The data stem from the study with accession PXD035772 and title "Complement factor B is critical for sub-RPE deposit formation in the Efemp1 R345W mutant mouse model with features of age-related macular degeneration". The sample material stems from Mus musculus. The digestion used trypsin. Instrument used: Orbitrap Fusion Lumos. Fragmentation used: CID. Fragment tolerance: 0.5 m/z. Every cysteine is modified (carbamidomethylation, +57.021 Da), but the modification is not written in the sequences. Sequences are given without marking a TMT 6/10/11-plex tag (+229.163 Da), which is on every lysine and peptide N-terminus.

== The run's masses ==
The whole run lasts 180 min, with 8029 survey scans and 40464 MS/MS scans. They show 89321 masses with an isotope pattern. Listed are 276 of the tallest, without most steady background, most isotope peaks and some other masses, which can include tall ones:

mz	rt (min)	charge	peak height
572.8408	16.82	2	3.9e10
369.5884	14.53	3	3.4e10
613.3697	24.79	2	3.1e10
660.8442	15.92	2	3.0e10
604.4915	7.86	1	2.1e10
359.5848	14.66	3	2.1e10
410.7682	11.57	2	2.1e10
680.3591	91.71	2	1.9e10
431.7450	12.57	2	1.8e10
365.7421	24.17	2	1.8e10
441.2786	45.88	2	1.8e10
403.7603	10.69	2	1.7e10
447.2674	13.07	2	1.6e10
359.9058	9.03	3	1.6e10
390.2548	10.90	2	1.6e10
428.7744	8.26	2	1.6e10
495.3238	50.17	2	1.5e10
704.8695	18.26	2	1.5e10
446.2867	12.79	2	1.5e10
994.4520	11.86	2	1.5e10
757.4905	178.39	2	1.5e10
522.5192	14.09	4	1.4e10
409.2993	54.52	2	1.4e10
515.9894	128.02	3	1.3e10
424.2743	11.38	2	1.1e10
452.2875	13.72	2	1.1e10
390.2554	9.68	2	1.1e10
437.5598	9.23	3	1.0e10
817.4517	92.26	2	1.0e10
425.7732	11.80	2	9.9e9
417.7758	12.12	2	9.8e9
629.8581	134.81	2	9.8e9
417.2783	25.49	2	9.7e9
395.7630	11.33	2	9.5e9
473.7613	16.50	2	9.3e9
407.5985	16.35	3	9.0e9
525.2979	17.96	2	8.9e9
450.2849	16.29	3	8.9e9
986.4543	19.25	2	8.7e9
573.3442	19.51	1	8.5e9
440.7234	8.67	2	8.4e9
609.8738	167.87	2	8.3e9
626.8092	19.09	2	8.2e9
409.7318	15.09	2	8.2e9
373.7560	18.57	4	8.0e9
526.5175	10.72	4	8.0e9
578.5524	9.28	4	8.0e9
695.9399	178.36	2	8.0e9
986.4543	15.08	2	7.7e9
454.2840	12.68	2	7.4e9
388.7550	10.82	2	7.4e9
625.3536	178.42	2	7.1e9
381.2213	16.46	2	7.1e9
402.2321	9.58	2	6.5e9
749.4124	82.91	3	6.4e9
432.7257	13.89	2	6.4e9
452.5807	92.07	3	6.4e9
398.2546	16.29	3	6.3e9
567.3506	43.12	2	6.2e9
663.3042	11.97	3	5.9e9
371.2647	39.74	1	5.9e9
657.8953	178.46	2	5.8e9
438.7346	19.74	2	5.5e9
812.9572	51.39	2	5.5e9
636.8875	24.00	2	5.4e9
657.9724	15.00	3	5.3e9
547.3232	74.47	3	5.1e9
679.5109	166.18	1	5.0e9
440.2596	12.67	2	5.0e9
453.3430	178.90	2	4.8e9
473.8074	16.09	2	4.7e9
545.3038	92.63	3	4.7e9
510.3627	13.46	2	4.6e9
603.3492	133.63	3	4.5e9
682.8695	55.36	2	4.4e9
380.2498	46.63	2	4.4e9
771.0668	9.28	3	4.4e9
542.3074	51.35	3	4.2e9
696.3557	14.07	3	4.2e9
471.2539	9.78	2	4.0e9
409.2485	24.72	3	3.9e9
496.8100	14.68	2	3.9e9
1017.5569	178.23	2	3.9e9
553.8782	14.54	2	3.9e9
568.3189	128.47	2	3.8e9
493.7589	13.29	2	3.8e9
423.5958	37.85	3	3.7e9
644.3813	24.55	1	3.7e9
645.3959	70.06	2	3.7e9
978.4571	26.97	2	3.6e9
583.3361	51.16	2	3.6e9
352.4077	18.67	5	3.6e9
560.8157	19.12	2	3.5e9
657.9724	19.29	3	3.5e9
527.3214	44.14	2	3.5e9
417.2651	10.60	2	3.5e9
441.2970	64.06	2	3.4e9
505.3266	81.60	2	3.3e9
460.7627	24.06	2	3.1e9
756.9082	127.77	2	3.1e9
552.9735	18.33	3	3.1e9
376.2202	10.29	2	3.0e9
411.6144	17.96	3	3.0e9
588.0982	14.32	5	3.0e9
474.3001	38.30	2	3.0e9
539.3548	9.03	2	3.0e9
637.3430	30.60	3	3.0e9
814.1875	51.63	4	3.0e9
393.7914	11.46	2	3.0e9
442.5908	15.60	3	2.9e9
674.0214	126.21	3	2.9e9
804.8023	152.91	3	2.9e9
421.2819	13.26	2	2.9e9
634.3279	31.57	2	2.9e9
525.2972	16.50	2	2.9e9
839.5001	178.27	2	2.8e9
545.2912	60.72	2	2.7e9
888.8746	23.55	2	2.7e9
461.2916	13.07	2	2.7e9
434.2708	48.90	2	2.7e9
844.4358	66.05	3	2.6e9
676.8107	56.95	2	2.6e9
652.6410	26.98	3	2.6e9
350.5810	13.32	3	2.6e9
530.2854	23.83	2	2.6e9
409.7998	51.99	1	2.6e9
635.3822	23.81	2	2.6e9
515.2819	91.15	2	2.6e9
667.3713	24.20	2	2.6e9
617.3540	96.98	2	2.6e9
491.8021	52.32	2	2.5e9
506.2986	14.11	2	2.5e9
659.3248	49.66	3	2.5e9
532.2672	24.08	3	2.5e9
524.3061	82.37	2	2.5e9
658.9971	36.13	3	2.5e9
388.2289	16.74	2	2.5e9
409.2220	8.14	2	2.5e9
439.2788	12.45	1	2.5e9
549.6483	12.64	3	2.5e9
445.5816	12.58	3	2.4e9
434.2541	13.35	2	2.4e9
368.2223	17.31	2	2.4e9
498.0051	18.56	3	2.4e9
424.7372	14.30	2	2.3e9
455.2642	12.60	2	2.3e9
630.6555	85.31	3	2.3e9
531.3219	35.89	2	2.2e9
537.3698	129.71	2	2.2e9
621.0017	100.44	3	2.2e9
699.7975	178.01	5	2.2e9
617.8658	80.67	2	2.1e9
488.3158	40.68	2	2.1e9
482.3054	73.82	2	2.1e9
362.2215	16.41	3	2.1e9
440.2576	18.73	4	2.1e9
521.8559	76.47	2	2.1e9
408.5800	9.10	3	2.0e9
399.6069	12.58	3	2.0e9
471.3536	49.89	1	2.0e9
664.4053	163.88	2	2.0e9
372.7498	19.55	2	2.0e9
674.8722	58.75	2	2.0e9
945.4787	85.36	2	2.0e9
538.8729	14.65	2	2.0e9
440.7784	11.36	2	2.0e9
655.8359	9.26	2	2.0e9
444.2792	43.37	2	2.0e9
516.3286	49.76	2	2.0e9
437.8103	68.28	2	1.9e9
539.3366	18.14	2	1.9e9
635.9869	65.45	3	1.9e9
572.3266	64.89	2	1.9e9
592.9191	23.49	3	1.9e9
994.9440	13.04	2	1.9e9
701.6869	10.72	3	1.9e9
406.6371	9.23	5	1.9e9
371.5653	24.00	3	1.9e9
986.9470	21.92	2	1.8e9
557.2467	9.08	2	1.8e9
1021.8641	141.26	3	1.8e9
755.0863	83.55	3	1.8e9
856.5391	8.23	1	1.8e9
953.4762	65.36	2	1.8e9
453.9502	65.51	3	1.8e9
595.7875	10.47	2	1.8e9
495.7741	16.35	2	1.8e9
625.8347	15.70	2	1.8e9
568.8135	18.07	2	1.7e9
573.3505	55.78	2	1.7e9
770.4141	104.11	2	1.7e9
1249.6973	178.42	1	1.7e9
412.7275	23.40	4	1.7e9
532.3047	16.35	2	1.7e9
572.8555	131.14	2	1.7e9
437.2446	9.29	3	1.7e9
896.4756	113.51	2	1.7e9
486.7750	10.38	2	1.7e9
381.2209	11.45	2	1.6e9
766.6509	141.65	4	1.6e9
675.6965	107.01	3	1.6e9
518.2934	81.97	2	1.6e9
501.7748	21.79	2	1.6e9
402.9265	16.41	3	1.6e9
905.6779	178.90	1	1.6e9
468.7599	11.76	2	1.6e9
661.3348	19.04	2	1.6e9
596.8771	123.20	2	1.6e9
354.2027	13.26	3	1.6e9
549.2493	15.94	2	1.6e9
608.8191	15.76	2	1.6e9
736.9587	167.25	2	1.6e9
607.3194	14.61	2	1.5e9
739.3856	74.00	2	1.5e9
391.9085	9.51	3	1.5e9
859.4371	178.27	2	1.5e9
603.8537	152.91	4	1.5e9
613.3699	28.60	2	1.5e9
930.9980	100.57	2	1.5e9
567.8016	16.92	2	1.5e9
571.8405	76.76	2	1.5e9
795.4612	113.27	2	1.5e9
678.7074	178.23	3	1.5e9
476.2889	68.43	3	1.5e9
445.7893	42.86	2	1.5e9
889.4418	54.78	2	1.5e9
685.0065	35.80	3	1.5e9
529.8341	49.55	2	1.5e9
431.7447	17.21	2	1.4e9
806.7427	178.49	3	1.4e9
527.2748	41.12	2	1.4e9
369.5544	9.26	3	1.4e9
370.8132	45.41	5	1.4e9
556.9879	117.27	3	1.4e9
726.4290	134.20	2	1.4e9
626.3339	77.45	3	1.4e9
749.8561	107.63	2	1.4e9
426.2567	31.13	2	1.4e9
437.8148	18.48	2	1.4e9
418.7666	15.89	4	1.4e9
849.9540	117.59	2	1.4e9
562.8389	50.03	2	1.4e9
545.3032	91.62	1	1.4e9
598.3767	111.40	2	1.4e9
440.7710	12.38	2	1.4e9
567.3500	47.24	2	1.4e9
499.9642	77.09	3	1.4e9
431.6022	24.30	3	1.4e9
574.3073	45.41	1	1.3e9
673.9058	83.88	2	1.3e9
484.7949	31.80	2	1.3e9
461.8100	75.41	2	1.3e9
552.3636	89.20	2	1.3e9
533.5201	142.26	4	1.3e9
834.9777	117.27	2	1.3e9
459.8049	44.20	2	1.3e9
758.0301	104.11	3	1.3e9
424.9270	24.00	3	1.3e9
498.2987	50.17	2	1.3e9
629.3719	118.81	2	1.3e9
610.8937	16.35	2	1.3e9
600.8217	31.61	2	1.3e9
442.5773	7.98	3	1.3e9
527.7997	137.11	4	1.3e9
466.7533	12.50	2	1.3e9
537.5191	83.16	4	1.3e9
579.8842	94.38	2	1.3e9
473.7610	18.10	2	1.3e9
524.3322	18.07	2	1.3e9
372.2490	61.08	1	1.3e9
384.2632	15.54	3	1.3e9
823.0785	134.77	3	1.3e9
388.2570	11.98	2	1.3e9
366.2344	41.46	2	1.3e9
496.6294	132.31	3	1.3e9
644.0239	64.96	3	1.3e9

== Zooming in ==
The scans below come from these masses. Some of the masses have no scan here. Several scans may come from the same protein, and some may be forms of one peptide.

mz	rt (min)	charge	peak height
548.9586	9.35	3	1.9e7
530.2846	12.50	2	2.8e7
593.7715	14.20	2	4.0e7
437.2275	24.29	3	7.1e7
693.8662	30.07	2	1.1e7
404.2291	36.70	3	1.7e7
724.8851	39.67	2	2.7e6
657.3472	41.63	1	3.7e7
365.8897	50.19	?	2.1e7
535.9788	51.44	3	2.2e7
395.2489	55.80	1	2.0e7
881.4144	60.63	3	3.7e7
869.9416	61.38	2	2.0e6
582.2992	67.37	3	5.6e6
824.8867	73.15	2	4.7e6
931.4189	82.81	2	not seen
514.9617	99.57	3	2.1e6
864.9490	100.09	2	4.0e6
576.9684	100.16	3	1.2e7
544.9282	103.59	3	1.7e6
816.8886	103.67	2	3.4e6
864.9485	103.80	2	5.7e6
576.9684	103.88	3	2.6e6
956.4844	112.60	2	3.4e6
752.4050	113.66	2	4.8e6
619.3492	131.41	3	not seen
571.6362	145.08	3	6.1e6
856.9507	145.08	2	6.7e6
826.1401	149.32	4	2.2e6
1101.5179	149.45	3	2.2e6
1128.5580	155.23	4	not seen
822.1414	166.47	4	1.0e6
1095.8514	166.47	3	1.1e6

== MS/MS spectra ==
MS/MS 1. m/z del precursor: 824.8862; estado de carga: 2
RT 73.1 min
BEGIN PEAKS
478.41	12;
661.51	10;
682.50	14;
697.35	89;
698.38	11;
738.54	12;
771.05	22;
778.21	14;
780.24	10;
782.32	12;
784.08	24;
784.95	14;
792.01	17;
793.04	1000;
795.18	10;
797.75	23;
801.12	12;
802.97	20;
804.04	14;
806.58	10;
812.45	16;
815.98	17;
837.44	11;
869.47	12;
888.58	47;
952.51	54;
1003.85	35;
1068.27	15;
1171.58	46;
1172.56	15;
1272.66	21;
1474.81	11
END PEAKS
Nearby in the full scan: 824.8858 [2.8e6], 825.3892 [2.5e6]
Candidate: M[Oxidation]TPYVDCYAQR, probable, 90%
Source protein: Cytochrome c oxidase subunit 4 isoform 2, mitochondrial (Cox4i2, Q91W29)
Fragment assignments: y5 697.35, y9 1171.58, y10 1272.66, b6 952.51, y5 isotope 698.38, y9 isotope 1172.56

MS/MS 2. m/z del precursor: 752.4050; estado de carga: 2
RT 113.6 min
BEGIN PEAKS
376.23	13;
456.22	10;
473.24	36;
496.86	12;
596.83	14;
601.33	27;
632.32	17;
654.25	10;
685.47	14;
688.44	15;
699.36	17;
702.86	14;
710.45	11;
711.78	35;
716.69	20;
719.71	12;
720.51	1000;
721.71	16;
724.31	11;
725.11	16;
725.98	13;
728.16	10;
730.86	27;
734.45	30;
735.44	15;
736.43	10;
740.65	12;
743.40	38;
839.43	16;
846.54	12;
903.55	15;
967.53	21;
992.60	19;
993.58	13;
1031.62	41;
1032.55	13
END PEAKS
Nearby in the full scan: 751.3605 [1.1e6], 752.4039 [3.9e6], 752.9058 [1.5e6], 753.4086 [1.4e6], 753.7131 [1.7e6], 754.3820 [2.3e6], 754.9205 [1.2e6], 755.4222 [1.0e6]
Candidate: ELEGM[Oxidation]LLPSNR, probable, 90%
Source protein: Protein OS-9 (Os9, Q8K2C7)
Fragment assignments: y4 473.24, b3 601.33, b7 1031.62, p-18(2+) 743.40

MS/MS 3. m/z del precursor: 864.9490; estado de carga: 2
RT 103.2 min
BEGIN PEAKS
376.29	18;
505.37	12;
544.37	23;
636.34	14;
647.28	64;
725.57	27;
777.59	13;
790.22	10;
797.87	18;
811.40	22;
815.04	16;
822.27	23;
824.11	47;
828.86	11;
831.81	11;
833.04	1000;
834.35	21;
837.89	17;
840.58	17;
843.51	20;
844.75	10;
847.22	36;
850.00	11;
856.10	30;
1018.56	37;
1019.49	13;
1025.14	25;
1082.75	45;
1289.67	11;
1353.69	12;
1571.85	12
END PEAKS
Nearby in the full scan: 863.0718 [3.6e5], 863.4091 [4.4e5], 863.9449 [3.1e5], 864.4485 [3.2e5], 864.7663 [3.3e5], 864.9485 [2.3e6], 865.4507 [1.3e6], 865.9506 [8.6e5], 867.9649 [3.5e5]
Candidate: SSQDM[Oxidation]LSVMEK, probable, 90%
Source protein: Plasma protease C1 inhibitor (Serping1, P97290)
Fragment assignments: y2 505.37, y3 636.34, y7 1082.75, b4 647.28, b10 1353.69, p-18(2+) 856.10

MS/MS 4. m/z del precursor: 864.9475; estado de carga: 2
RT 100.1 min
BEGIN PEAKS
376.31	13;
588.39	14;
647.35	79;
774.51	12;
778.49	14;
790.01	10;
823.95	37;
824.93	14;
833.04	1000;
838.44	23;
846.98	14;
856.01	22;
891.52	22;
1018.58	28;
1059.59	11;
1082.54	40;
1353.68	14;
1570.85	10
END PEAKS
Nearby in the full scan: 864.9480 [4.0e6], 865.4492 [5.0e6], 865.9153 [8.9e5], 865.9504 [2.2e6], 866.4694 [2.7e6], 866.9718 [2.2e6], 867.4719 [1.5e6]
The same precursor as scan 3, but 3 min earlier. A modification may sit on another residue here, which would move the fragments between the two sites. Recurring here: that scan's b4, b10 and y7.
Candidate: SSQDMLSVM[Oxidation]EK, probable, 90%
Source protein: Plasma protease C1 inhibitor (Serping1, P97290)
Fragment assignments: y5 838.44, y7 1082.54, b4 647.35, b5 778.49, b6 891.52, b10 1353.68, b8-18 1059.59, p-18(2+) 856.01

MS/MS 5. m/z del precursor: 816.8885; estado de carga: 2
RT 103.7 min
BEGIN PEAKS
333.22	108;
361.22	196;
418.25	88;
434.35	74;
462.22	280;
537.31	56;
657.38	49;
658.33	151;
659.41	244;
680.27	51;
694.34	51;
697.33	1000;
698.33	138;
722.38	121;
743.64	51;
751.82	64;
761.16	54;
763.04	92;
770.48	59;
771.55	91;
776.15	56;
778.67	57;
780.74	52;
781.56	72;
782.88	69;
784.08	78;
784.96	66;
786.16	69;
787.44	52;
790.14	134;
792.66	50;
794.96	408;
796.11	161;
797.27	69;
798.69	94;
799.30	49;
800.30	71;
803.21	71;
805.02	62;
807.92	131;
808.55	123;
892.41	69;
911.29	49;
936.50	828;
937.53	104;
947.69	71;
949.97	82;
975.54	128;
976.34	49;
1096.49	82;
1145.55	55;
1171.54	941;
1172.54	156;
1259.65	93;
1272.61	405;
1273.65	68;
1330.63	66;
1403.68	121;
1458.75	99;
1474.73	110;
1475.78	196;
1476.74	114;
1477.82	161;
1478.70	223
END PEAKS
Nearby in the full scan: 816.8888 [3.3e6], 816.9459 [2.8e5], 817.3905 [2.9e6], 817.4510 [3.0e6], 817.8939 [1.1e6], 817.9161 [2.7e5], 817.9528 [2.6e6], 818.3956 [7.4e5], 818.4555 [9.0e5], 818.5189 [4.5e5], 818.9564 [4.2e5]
Relative to scan 1, the neutral mass is about 16.00 Da lighter. Shared peaks include that scan's y5, y9 and y10. Moved by the same mass: that scan's b6 to 936.50.
Candidate: MTPYVDCYAQR, secure, 99%
Source protein: Cytochrome c oxidase subunit 4 isoform 2, mitochondrial (Cox4i2, Q91W29)
Fragment assignments: y4 537.31, y5 697.33, y7 911.29, y9 1171.54, y10 1272.61, b1 361.22, b2 462.22, b4 722.38, b6 936.50, b7 1096.49, b8 1259.65, b9 1330.63, b10 1458.75, y5-17 680.27, a1 333.22, a2 434.35, a4 694.34, p-18(2+) 807.92, y5 isotope 698.33, b6 isotope 937.53, y9 isotope 1172.54, y10 isotope 1273.65

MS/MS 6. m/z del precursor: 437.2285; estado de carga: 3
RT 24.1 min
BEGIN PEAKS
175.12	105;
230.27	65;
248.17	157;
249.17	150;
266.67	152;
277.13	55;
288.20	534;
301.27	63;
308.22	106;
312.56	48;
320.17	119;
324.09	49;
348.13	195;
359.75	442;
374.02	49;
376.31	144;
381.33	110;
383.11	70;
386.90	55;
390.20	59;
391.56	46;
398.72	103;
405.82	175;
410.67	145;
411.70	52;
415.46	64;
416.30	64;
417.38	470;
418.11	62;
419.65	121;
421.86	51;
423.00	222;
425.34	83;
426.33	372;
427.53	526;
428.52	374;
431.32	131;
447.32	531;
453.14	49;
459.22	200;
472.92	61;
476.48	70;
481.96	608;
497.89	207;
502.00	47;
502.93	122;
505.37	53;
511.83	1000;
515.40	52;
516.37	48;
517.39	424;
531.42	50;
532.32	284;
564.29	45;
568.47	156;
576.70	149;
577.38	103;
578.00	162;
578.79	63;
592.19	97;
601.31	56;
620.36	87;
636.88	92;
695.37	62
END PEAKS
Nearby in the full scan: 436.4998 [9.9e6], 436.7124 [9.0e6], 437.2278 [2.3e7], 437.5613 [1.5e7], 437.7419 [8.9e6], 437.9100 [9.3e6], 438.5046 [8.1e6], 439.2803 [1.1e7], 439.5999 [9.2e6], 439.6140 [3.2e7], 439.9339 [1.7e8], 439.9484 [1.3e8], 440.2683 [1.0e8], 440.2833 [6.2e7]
Candidate: NDRYDEIR, secure, 99%
Source protein: Large ribosomal subunit protein eL8 (Rpl7a, P12970)
Fragment assignments: y1 175.12, y2 288.20, y3 417.38, y4 532.32, y4(2+) 266.67, y5 695.37, y5(2+) 348.13, y6(2+) 426.33, b2 459.22, b3(2+) 308.22, b5(2+) 447.32, b6(2+) 511.83, b7(2+) 568.47, b6-18(2+) 502.93

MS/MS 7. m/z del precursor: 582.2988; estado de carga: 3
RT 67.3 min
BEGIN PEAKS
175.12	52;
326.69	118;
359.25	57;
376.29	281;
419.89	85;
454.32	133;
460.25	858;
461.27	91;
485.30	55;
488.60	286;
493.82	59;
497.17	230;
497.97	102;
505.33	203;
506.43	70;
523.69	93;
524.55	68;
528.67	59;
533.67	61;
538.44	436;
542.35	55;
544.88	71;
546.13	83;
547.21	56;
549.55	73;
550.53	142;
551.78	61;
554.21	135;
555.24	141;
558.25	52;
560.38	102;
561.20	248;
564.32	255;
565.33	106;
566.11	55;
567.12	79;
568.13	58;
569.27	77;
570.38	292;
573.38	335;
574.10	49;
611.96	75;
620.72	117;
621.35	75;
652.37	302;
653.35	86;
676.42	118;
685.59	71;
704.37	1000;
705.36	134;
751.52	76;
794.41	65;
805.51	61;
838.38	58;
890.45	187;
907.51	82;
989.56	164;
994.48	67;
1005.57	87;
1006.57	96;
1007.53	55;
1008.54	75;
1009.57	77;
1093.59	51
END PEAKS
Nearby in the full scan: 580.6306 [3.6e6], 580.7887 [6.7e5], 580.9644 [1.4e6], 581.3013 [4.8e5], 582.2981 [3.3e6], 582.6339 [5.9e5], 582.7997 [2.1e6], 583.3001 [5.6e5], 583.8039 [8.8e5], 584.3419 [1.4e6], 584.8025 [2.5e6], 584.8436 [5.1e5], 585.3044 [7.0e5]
Relative to scan 4, the neutral mass is about 15.99 Da heavier. The peaks in common include scan 4's y5. Moved by the same mass: that scan's b5 to 794.41, b6 to 907.51.
Candidate: SSQDM[Oxidation]LSVM[Oxidation]EK, secure, 99%
Source protein: Plasma protease C1 inhibitor (Serping1, P97290)
Fragment assignments: y2 505.33, y3 652.37, y3(2+) 326.69, y4 751.52, y5 838.38, y5(2+) 419.89, b5 794.41, b6 907.51, b6(2+) 454.32, b7 994.48, b8 1093.59, b9(2+) 620.72, b10(2+) 685.59, y1-17 359.25, b8-18(2+) 538.44, b9-18(2+) 611.96, b10-18(2+) 676.42, y1 or a2 376.29, y2 isotope 506.43, y3 isotope 653.35

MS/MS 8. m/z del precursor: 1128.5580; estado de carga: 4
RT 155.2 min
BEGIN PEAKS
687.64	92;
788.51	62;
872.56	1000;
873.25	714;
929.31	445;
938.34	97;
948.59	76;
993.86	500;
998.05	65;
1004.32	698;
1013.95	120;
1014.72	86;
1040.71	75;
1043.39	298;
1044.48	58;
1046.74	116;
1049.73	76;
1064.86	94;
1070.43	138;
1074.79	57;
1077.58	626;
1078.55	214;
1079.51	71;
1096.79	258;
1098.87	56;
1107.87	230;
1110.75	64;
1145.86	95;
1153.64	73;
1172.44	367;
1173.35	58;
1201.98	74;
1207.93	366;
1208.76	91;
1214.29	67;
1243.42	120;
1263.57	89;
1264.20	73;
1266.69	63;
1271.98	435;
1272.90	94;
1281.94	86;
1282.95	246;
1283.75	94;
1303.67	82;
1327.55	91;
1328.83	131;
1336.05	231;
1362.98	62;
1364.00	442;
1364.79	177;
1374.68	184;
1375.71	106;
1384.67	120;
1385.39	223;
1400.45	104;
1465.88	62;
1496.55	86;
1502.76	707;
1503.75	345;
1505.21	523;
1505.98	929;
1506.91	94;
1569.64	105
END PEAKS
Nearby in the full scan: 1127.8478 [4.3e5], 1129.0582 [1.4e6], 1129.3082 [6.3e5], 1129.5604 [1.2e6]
Candidate: EAQETCEPEAQPLEQGAAEEVELPGTEERPVLSSQSK, secure, 99%
Source protein: Rho GTPase-activating protein 32 (Arhgap32, Q811P8)
Fragment assignments: y8 1074.79, y14(2+) 872.56, y15(2+) 929.31, y16(2+) 993.86, y17(2+) 1043.39, y18(2+) 1107.87, y19(2+) 1172.44, y20(2+) 1207.93, y21(2+) 1243.42, y22(2+) 1271.98, y23(2+) 1336.05, y24(2+) 1400.45, y26(2+) 1505.21, y26(3+) 1004.32, y27(2+) 1569.64, y27(3+) 1046.74, y28(3+) 1070.43, y30(3+) 1145.86, b5 788.51, b6 948.59, b7 1077.58, b9 1303.67, b10 1374.68, b11 1502.76, b20(2+) 1214.29, b23(2+) 1384.67, y18-18(2+) 1098.87, y26-18(2+) 1496.55, b7 isotope 1078.55, b10 isotope 1375.71, b11 isotope 1503.75

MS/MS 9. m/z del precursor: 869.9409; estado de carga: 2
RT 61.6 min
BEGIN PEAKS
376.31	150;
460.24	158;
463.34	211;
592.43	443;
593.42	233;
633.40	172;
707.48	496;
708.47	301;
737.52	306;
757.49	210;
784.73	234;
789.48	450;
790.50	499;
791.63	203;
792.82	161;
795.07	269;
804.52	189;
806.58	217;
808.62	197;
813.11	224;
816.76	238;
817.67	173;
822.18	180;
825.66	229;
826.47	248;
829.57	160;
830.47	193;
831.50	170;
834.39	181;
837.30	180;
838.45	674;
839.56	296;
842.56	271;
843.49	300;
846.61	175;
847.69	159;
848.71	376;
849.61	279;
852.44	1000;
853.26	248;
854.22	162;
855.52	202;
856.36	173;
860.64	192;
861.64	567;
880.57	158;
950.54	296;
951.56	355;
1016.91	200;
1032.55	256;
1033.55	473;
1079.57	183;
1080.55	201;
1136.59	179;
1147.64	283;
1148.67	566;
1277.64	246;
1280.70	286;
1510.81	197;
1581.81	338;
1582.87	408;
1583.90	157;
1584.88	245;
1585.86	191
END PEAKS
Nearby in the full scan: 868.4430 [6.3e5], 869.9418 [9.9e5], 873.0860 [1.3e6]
Candidate: TESLEAGDDESK, secure, 99%
Source protein: Zinc finger CCCH type containing 13 (Zc3h13, A0A2I3BPQ5)
Fragment assignments: y1 376.31, y2 463.34, y3 592.43, y4 707.48, y7 950.54, y8 1079.57, b2 460.24, b5 789.48, b6 860.64, b8 1032.55, b9 1147.64, y5-18 804.52, b6-18 842.56

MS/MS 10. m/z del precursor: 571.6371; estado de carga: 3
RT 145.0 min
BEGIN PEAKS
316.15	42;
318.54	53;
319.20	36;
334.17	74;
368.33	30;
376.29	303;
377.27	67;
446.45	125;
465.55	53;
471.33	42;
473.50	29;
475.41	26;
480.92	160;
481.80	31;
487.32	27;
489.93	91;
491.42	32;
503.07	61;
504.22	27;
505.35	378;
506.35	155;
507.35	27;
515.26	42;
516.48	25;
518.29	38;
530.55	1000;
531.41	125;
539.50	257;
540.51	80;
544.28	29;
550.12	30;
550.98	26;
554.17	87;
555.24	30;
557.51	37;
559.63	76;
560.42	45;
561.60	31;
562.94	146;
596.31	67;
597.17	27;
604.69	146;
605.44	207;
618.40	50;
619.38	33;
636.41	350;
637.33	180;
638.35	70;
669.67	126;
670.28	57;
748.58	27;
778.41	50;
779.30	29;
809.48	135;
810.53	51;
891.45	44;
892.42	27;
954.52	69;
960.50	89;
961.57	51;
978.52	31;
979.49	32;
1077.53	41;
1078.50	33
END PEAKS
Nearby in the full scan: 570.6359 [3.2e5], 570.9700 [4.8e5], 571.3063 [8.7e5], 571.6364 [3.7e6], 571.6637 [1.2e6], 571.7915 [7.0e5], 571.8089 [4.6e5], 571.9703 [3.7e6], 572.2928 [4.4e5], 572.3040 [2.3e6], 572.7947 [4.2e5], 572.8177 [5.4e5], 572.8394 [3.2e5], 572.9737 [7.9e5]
Against scan 7, this peptide measures about 31.99 Da lighter. Recurring here: scan 7's y2. Moved by the same mass, divided by the ion's charge: that scan's b9(2+) to 604.69, b10(2+) to 669.67.
Candidate: SSQDMLSVMEK, secure, 99%
Source protein: Plasma protease C1 inhibitor (Serping1, P97290)
Fragment assignments: y1 376.29, y2 505.35, y3 636.41, b5 778.41, b6 891.45, b6(2+) 446.45, b7 978.52, b7(2+) 489.93, b8 1077.53, b8(2+) 539.50, b9(2+) 604.69, b10(2+) 669.67, y2-18 487.32, y3-18 618.40, b3-17 515.26, b7-18 960.50, b7-18(2+) 480.92, b8-18(2+) 530.55, y1 isotope 377.27, y2 isotope 506.35, y3 isotope 637.33, b5 isotope 779.30, b6 isotope 892.42, b7-18 isotope 961.57, b8 isotope 1078.50

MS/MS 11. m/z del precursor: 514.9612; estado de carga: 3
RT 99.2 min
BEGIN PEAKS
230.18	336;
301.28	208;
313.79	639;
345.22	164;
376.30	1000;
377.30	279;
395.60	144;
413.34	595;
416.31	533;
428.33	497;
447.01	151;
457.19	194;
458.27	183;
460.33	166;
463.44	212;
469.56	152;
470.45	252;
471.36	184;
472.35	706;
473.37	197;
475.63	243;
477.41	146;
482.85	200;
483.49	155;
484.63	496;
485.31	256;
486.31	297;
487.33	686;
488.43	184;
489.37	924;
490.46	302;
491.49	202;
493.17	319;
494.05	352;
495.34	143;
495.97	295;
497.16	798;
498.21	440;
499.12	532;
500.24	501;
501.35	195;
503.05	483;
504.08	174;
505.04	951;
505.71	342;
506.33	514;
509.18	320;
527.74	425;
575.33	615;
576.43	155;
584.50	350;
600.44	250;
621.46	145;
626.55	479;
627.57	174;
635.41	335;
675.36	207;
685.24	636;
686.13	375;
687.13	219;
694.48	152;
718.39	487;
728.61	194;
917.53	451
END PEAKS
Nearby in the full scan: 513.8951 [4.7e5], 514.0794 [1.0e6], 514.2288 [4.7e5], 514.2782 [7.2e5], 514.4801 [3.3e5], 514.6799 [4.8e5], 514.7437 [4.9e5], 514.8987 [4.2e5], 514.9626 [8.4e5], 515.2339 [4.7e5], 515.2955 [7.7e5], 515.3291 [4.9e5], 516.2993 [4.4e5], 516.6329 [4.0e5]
Candidate: LEMDAQHIK, secure, 99%
Source protein: GRIP and coiled-coil domain-containing protein 2 (Gcc2, Q8CHG3)
Fragment assignments: y1 376.30, y2 489.37, y3 626.55, y5(2+) 413.34, b2 472.35, b4 718.39, b6 917.53, b7(2+) 527.74, b8(2+) 584.50, a3 575.33, p-18(3+) 509.18, y1 isotope 377.30, b2 isotope 473.37, y2 isotope 490.46, y3 isotope 627.57

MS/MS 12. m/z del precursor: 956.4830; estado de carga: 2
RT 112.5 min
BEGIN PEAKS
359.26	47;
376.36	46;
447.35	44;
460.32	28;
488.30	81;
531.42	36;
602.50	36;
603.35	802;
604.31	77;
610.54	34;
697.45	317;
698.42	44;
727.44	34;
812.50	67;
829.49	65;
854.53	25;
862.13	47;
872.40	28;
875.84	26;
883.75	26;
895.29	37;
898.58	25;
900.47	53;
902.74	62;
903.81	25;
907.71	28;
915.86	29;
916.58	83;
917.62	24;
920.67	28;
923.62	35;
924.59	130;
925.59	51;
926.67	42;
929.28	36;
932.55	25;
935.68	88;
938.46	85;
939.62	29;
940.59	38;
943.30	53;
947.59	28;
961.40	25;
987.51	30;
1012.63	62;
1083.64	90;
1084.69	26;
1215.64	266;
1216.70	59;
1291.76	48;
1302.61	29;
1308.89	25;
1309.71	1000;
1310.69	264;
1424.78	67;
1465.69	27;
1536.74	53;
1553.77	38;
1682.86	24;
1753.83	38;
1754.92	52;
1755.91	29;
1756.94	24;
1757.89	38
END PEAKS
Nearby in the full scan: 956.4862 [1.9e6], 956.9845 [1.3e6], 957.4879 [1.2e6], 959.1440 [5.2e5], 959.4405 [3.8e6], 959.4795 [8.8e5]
Candidate: EEDPEASIDSYAK, secure, 99%
Source protein: Carnitine O-palmitoyltransferase 1, liver isoform (Cpt1a, P97742)
Fragment assignments: y1 376.36, y2 447.35, y3 610.54, y4 697.45, y5 812.50, y7 1012.63, y8 1083.64, y10 1309.71, y11 1424.78, y12 1553.77, b2 488.30, b3 603.35, b5 829.49, b6 900.47, b7 987.51, b9 1215.64, b10 1302.61, b11 1465.69, y10-18 1291.76, a2 460.32, p-18(2+) 947.59, b3 isotope 604.31, y4 isotope 698.42, y8 isotope 1084.69, b9 isotope 1216.70, y10 isotope 1310.69

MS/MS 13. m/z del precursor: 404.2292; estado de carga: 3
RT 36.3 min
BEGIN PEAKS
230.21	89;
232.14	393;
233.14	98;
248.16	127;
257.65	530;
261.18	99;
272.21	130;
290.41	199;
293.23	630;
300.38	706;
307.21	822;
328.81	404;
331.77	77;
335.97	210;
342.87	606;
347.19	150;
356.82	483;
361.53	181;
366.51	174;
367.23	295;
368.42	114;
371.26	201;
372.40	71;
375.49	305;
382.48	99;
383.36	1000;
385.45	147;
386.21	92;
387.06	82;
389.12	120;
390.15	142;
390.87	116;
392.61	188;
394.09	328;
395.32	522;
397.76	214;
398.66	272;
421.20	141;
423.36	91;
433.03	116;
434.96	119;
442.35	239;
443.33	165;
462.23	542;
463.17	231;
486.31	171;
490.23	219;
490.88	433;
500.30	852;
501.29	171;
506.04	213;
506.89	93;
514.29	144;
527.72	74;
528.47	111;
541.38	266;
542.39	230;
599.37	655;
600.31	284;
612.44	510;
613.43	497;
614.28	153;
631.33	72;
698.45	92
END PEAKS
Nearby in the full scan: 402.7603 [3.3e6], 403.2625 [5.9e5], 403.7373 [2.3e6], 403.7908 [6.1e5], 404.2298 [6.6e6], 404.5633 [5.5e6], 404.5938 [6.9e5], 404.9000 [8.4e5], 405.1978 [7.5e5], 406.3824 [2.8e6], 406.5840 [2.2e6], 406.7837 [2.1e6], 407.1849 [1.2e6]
Candidate: LVVAHDDGR, secure, 99%
Source protein: Fascin (Fscn1, Q61553)
Fragment assignments: y2 232.14, y3 347.19, y4 462.23, y5 599.37, y5(2+) 300.38, y7(2+) 385.45, y8(2+) 434.96, b2 442.35, b3 541.38, b4 612.44, b4(2+) 307.21, b5(2+) 375.49, b6(2+) 433.03, b7(2+) 490.23, y4 isotope 463.17, y5 isotope 600.31

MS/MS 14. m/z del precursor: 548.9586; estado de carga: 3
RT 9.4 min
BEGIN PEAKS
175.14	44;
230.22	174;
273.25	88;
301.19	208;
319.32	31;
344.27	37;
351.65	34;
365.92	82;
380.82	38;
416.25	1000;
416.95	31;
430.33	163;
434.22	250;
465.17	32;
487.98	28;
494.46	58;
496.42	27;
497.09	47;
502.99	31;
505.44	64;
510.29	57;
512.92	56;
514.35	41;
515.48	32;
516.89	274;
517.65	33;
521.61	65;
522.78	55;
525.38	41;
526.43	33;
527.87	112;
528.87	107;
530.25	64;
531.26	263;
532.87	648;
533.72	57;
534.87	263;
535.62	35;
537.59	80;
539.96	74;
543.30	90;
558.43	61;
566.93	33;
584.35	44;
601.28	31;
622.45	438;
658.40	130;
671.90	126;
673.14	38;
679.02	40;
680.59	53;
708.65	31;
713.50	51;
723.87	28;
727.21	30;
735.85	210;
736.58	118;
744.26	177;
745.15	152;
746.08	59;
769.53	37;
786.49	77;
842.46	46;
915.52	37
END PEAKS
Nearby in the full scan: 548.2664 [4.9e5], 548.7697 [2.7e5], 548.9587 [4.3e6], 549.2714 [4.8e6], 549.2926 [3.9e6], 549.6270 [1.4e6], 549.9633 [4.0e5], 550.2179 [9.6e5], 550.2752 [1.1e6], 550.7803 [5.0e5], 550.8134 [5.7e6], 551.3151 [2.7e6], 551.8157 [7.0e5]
Candidate: SRQEEQGAQVQR, secure, 99%
Source protein: Calcium-binding and coiled-coil domain-containing protein 1 (Calcoco1, Q8CGU1)
Fragment assignments: y1 175.14, y4 530.25, y6 658.40, y7 786.49, y8 915.52, b4(2+) 365.92, b5(2+) 430.33, b8(2+) 558.43, b9(2+) 622.45, b10(2+) 671.90, b11(2+) 735.85, b5-17 842.46, b3(2+) or y5(2+) 301.19, p-18(3+) 543.30

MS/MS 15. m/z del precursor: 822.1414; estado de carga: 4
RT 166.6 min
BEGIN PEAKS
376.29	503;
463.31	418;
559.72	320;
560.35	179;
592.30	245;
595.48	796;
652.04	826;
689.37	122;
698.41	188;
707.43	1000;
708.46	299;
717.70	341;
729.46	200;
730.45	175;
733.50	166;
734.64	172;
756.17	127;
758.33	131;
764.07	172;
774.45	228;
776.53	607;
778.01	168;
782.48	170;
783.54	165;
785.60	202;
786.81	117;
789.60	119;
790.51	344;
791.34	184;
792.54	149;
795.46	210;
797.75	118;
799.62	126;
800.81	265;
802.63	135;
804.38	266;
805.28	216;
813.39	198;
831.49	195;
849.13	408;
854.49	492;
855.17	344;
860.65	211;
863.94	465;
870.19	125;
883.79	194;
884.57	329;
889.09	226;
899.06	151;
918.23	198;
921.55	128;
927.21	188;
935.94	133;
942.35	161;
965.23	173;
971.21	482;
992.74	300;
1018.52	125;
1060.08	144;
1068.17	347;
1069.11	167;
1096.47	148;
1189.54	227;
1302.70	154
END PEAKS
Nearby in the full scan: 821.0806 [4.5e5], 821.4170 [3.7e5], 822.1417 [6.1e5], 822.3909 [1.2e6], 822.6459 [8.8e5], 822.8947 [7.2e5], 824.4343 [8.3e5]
Candidate: GAESAESADAAIMNNDPNFTETIDESK, probable, 90%
Source protein: Contactin-associated protein-like 2 (Cntnap2, Q9CPW0)
Fragment assignments: y1 376.29, y2 463.31, y3 592.30, y4 707.43, y6 921.55, y13(2+) 870.19, y14(2+) 927.21, y15(2+) 992.74, b11 1189.54, b11(2+) 595.48, b12 1302.70, b13(2+) 717.70, b15(2+) 831.49, b16(2+) 889.09, b19(2+) 1068.17, y4-18 689.37, b6 or b14(2+) 774.45, y4 isotope 708.46

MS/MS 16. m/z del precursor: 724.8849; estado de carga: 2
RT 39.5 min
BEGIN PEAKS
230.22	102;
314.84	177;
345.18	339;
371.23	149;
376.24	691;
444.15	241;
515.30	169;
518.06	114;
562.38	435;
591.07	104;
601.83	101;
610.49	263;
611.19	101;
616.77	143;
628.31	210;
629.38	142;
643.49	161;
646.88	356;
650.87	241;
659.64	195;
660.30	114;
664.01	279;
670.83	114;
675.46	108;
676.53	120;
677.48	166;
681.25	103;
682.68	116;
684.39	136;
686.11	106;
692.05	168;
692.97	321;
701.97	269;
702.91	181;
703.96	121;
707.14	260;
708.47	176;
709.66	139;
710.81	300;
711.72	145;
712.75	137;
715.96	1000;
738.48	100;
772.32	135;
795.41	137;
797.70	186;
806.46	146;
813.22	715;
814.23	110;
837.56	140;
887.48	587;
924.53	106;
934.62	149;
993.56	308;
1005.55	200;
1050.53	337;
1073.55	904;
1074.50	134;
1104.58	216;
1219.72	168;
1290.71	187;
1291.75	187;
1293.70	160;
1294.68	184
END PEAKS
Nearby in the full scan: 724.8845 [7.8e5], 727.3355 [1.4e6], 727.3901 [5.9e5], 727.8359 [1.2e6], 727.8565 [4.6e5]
Candidate: DVAQEDADK, secure, 99%
Source protein: Ral GTPase-activating protein subunit alpha-2 (Ralgapa2, A3KGS3)
Fragment assignments: y1 376.24, y3 562.38, y4 677.48, y5 806.46, y6 934.62, y7 1005.55, y8 1104.58, b1 345.18, b2 444.15, b3 515.30, b4 643.49, b5 772.32, b6 887.48, b8 1073.55, p-18(2+) 715.96, b8 isotope 1074.50

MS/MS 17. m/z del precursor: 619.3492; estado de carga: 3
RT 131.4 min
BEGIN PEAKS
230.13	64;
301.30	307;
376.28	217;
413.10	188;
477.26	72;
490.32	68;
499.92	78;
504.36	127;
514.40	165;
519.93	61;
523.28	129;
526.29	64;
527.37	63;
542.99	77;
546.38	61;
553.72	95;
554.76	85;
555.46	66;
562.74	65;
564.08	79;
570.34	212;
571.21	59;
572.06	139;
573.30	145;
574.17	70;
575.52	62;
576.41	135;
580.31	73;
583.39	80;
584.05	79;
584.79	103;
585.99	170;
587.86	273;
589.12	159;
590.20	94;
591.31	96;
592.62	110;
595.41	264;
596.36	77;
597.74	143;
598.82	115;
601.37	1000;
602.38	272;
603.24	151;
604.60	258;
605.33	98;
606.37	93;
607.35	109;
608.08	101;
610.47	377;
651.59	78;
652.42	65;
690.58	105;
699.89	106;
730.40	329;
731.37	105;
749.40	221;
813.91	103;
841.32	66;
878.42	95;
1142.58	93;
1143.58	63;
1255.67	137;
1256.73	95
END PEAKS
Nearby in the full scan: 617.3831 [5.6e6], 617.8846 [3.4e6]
Candidate: QLVCPAEDLPQK, secure, 99%
Source protein: Sodium- and chloride-dependent GABA transporter 2 (Slc6a13, P31649)
Fragment assignments: y1 376.28, y2 504.36, y3 601.37, y3(2+) 301.30, y8(2+) 564.08, b3 570.34, b4 730.40, b7(2+) 514.40, b8 1142.58, b8(2+) 572.06, b9 1255.67, y3-18 583.39, b8-18(2+) 562.74, b3 isotope 571.21, y3 isotope 602.38, b4 isotope 731.37, b8 isotope 1143.58, b9 isotope 1256.73

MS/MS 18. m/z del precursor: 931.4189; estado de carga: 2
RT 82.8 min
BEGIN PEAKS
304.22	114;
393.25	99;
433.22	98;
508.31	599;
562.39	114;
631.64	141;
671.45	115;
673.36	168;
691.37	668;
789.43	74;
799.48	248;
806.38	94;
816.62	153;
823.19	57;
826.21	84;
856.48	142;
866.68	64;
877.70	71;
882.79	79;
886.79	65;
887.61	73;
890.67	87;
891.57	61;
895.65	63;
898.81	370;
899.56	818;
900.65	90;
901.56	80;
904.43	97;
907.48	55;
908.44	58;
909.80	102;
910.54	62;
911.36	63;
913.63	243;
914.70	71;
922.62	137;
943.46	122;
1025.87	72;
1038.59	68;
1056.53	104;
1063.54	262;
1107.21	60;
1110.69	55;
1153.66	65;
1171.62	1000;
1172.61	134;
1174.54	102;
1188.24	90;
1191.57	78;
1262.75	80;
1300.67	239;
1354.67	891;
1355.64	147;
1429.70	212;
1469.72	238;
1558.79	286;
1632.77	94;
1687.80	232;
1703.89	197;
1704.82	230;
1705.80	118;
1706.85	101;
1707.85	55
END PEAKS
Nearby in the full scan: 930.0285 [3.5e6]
Candidate: YDYQGSLDEEEER, secure, 99%
Source protein: Gamma-adducin (Add3, Q9QYB5)
Fragment assignments: y2 304.22, y3 433.22, y4 562.39, y5 691.37, y6 806.38, y9 1063.54, y10 1191.57, y11 1354.67, y12 1469.72, b1 393.25, b2 508.31, b3 671.45, b4 799.48, b5 856.48, b6 943.46, b7 1056.53, b8 1171.62, b9 1300.67, b10 1429.70, b11 1558.79, b12 1687.80, y5-18 673.36, y6-17 789.43, y10-17 1174.54, b7-18 1038.59, b8-18 1153.66, p-18(2+) 922.62, b8 isotope 1172.61, y11 isotope 1355.64

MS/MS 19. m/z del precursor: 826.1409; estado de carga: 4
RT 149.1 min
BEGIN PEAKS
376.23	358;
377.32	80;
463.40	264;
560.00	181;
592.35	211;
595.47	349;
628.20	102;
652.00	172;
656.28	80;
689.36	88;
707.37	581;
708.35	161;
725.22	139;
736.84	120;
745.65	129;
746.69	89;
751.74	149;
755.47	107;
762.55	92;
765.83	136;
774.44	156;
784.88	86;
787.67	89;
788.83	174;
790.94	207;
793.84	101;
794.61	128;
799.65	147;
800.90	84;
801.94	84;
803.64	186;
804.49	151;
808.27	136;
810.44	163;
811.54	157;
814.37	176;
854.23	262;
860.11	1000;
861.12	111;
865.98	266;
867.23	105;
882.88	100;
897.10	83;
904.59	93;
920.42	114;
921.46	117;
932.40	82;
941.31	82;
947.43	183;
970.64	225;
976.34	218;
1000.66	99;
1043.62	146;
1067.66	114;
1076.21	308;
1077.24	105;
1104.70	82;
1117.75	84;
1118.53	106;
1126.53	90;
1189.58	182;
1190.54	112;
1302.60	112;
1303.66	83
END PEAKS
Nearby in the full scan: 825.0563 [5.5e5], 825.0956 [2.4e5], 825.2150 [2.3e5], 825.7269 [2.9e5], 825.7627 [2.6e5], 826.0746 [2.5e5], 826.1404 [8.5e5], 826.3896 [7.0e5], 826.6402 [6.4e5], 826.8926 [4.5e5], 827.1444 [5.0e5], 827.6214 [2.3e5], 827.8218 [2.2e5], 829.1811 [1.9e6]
Against scan 15, the neutral mass is about 16.00 Da heavier. The peaks in common include scan 15's b11, b11(2+), b12, y1, y2, y3, y4 and y6. Moved by the same mass, divided by the ion's charge: scan 15's b16(2+) to 897.10, b19(2+) to 1076.21, y15(2+) to 1000.66.
Candidate: GAESAESADAAIM[Oxidation]NNDPNFTETIDESK, probable, 90%
Source protein: Contactin-associated protein-like 2 (Cntnap2, Q9CPW0)
Fragment assignments: y1 376.23, y2 463.40, y3 592.35, y4 707.37, y6 921.46, y11(2+) 755.47, y15(2+) 1000.66, b6 774.44, b8 932.40, b10 1118.53, b11 1189.58, b11(2+) 595.47, b12 1302.60, b16(2+) 897.10, b19(2+) 1076.21, b20(2+) 1126.53, y4-18 689.36, y1 isotope 377.32, y4 isotope 708.35, b11 isotope 1190.54, b12 isotope 1303.66

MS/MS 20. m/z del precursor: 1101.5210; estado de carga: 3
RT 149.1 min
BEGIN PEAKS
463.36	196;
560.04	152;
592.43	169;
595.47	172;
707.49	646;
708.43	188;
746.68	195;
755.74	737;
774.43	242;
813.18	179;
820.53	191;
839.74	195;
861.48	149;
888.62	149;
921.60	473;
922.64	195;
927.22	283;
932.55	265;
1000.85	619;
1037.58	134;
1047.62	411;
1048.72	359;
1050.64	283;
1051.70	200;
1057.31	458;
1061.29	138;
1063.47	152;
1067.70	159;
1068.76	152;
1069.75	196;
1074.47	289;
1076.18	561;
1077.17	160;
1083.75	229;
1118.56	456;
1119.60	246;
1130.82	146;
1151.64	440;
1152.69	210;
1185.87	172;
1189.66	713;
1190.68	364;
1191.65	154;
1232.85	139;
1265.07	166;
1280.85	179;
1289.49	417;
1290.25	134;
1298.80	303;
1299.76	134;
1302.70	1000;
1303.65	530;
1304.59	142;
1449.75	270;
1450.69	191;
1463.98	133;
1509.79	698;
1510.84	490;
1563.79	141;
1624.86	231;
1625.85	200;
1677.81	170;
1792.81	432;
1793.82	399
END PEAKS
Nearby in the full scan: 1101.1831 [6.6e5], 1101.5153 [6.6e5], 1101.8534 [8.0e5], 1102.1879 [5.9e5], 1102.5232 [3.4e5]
Candidate: GAESAESADAAIM[Oxidation]NNDPNFTETIDESK as its M+1 isotope, probable, 90%
Source protein: Contactin-associated protein-like 2 (Cntnap2, Q9CPW0)
Fragment assignments: y2 463.36, y3 592.43, y4 707.49, y5 820.53, y6 921.60, y7 1050.64, y8 1151.64, y9 1298.80, y11 1509.79, y11(2+) 755.74, y12 1624.86, y12(2+) 813.18, y14(2+) 927.22, y15(2+) 1000.85, y16(2+) 1057.31, y19(2+) 1185.87, y21(2+) 1265.07, b6 774.43, b7 861.48, b8 932.55, b9 1047.62, b10 1118.56, b10(2+) 560.04, b11 1189.66, b11(2+) 595.47, b12 1302.70, b13 1449.75, b14 1563.79, b15 1677.81, b15(2+) 839.74, b16 1792.81, b19(2+) 1076.18, y17-18(2+) 1083.75, b22-18(2+) 1232.85, b26(2+) or y25-18(2+) 1463.98, y4 isotope 708.43, y6 isotope 922.64, y7 isotope 1051.70, b10 isotope 1119.60, y8 isotope 1152.69, b11 isotope 1190.68, y9 isotope 1299.76, b12 isotope 1303.65, b13 isotope 1450.69, y11 isotope 1510.84, y12 isotope 1625.85, b16 isotope 1793.82

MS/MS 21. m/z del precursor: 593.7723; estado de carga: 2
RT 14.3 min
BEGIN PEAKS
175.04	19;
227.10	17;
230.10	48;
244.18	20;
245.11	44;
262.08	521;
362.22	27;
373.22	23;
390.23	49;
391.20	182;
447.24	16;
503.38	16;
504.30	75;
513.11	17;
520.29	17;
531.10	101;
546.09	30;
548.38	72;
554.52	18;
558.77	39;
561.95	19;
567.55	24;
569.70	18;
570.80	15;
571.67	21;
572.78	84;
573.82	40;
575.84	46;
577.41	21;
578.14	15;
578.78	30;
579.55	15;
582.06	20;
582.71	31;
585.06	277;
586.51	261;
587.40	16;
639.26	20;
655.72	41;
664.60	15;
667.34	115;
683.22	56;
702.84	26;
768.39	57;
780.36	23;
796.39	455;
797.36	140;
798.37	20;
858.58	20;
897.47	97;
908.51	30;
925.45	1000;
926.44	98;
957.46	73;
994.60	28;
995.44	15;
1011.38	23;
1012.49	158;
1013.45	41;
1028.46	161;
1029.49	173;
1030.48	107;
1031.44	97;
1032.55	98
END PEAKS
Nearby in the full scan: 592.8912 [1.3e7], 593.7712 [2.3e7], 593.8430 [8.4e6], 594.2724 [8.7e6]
Candidate: CNYEESR, secure, 99%
Source protein: 4-aminobutyrate aminotransferase, mitochondrial (Abat, P61922)
Fragment assignments: y2 262.08, y3 391.20, y6 797.36, b1 390.23, b2 504.30, b3 667.34, b4 796.39, b5 925.45, b6 1012.49, y2-18 244.18, y2-17 245.11, y3-18 373.22, y6-17 780.36, b5-17 908.51, a1 362.22, a3 639.26, a4 768.39, a5 897.47, p-18(2+) 585.06, y6 isotope 798.37, b5 isotope 926.44, b6 isotope 1013.45

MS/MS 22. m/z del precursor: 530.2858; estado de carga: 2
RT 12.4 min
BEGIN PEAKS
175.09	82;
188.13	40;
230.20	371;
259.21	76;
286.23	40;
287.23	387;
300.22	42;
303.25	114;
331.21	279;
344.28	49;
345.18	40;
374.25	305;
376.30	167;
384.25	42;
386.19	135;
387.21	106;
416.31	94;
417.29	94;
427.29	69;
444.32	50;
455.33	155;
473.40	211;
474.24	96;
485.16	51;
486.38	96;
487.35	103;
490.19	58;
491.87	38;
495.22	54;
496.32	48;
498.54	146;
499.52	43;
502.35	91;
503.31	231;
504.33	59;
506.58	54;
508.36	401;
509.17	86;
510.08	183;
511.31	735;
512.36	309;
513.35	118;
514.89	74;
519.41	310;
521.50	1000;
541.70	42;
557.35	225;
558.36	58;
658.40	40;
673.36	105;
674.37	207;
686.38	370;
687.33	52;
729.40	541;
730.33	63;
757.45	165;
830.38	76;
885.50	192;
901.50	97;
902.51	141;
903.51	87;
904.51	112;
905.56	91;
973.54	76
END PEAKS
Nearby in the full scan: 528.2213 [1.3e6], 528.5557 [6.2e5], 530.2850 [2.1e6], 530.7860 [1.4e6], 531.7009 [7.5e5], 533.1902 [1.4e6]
Candidate: TPEEAQR, secure, 98%
Source protein: Endosialin (Cd248, Q91V98)
Fragment assignments: y1 175.09, y3 374.25, y4 503.31, y6 729.40, b1 331.21, b3 557.35, b4 686.38, b5 757.45, b6 885.50, y2-17 286.23, a4 658.40, y2 or a1 303.25, p-18(2+) 521.50, y4 isotope 504.33, b3 isotope 558.36, b4 isotope 687.33, y6 isotope 730.33

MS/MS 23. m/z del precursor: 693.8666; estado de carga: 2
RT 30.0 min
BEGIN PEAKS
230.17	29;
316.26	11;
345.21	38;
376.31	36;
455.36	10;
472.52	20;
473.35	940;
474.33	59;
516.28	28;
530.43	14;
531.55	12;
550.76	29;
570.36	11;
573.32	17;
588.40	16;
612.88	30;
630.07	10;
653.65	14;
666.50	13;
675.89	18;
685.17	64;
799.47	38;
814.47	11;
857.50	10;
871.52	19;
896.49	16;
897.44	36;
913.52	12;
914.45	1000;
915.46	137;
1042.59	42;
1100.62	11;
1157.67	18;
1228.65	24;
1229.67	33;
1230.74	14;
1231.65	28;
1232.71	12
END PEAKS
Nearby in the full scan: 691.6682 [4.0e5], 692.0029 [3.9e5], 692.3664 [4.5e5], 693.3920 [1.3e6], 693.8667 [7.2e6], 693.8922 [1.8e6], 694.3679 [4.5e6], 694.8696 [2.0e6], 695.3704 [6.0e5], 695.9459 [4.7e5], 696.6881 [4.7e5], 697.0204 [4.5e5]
Candidate: DGNGPEDPK, secure, 99%
Source protein: Opioid growth factor receptor (Ogfr, Q99PG2)
Fragment assignments: y1 376.31, y2 473.35, y3 588.40, y8 1042.59, b1 345.21, b3 516.28, b4 573.32, b6 799.47, b7 914.45, b7-17 897.44, y2 isotope 474.33, b7 isotope 915.46

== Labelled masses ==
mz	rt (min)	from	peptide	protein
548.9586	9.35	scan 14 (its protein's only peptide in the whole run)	SRQEEQGAQVQR	Calcoco1 (rests on one peptide)
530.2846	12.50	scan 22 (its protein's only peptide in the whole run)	TPEEAQR	Cd248 (rests on one peptide)
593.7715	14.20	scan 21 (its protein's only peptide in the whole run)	CNYEESR	Abat (rests on one peptide)
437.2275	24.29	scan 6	NDRYDEIR	Rpl7a
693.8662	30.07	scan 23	DGNGPEDPK	Ogfr
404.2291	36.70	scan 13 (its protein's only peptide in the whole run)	LVVAHDDGR	Fscn1 (rests on one peptide)
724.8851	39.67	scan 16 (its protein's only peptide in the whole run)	DVAQEDADK	Ralgapa2 (rests on one peptide)
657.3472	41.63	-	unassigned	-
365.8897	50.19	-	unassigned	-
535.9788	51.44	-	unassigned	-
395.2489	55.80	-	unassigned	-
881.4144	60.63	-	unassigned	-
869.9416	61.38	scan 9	TESLEAGDDESK	Zc3h13
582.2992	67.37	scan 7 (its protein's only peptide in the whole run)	SSQDM[Oxidation]LSVM[Oxidation]EK	Serping1 (rests on one peptide)
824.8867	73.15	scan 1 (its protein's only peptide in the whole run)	M[Oxidation]TPYVDCYAQR	Cox4i2 (rests on one peptide)
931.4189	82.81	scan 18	YDYQGSLDEEEER	Add3
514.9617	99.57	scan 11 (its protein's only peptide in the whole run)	LEMDAQHIK	Gcc2 (rests on one peptide)
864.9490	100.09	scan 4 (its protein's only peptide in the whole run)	SSQDMLSVM[Oxidation]EK	Serping1 (rests on one peptide)
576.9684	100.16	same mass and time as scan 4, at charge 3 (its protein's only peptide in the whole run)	SSQDMLSVM[Oxidation]EK	Serping1 (rests on one peptide)
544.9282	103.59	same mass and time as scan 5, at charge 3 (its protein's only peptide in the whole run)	MTPYVDCYAQR	Cox4i2 (rests on one peptide)
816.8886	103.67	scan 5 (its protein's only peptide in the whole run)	MTPYVDCYAQR	Cox4i2 (rests on one peptide)
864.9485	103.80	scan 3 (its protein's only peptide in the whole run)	SSQDM[Oxidation]LSVMEK	Serping1 (rests on one peptide)
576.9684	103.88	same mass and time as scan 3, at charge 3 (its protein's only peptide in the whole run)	SSQDM[Oxidation]LSVMEK	Serping1 (rests on one peptide)
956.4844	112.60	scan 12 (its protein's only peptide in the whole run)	EEDPEASIDSYAK	Cpt1a (rests on one peptide)
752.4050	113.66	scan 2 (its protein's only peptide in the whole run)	ELEGM[Oxidation]LLPSNR	Os9 (rests on one peptide)
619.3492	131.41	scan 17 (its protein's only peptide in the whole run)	QLVCPAEDLPQK	Slc6a13 (rests on one peptide)
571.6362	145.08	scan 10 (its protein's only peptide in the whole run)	SSQDMLSVMEK	Serping1 (rests on one peptide)
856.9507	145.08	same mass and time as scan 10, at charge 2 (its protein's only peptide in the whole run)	SSQDMLSVMEK	Serping1 (rests on one peptide)
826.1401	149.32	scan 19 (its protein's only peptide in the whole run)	GAESAESADAAIM[Oxidation]NNDPNFTETIDESK	Cntnap2 (rests on one peptide)
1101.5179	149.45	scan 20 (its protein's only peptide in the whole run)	GAESAESADAAIM[Oxidation]NNDPNFTETIDESK as its M+1 isotope	Cntnap2 (rests on one peptide)
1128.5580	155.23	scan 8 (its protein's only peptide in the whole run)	EAQETCEPEAQPLEQGAAEEVELPGTEERPVLSSQSK	Arhgap32 (rests on one peptide)
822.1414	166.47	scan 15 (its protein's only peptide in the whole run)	GAESAESADAAIMNNDPNFTETIDESK	Cntnap2 (rests on one peptide)
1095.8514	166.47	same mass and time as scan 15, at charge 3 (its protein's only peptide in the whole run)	GAESAESADAAIMNNDPNFTETIDESK	Cntnap2 (rests on one peptide)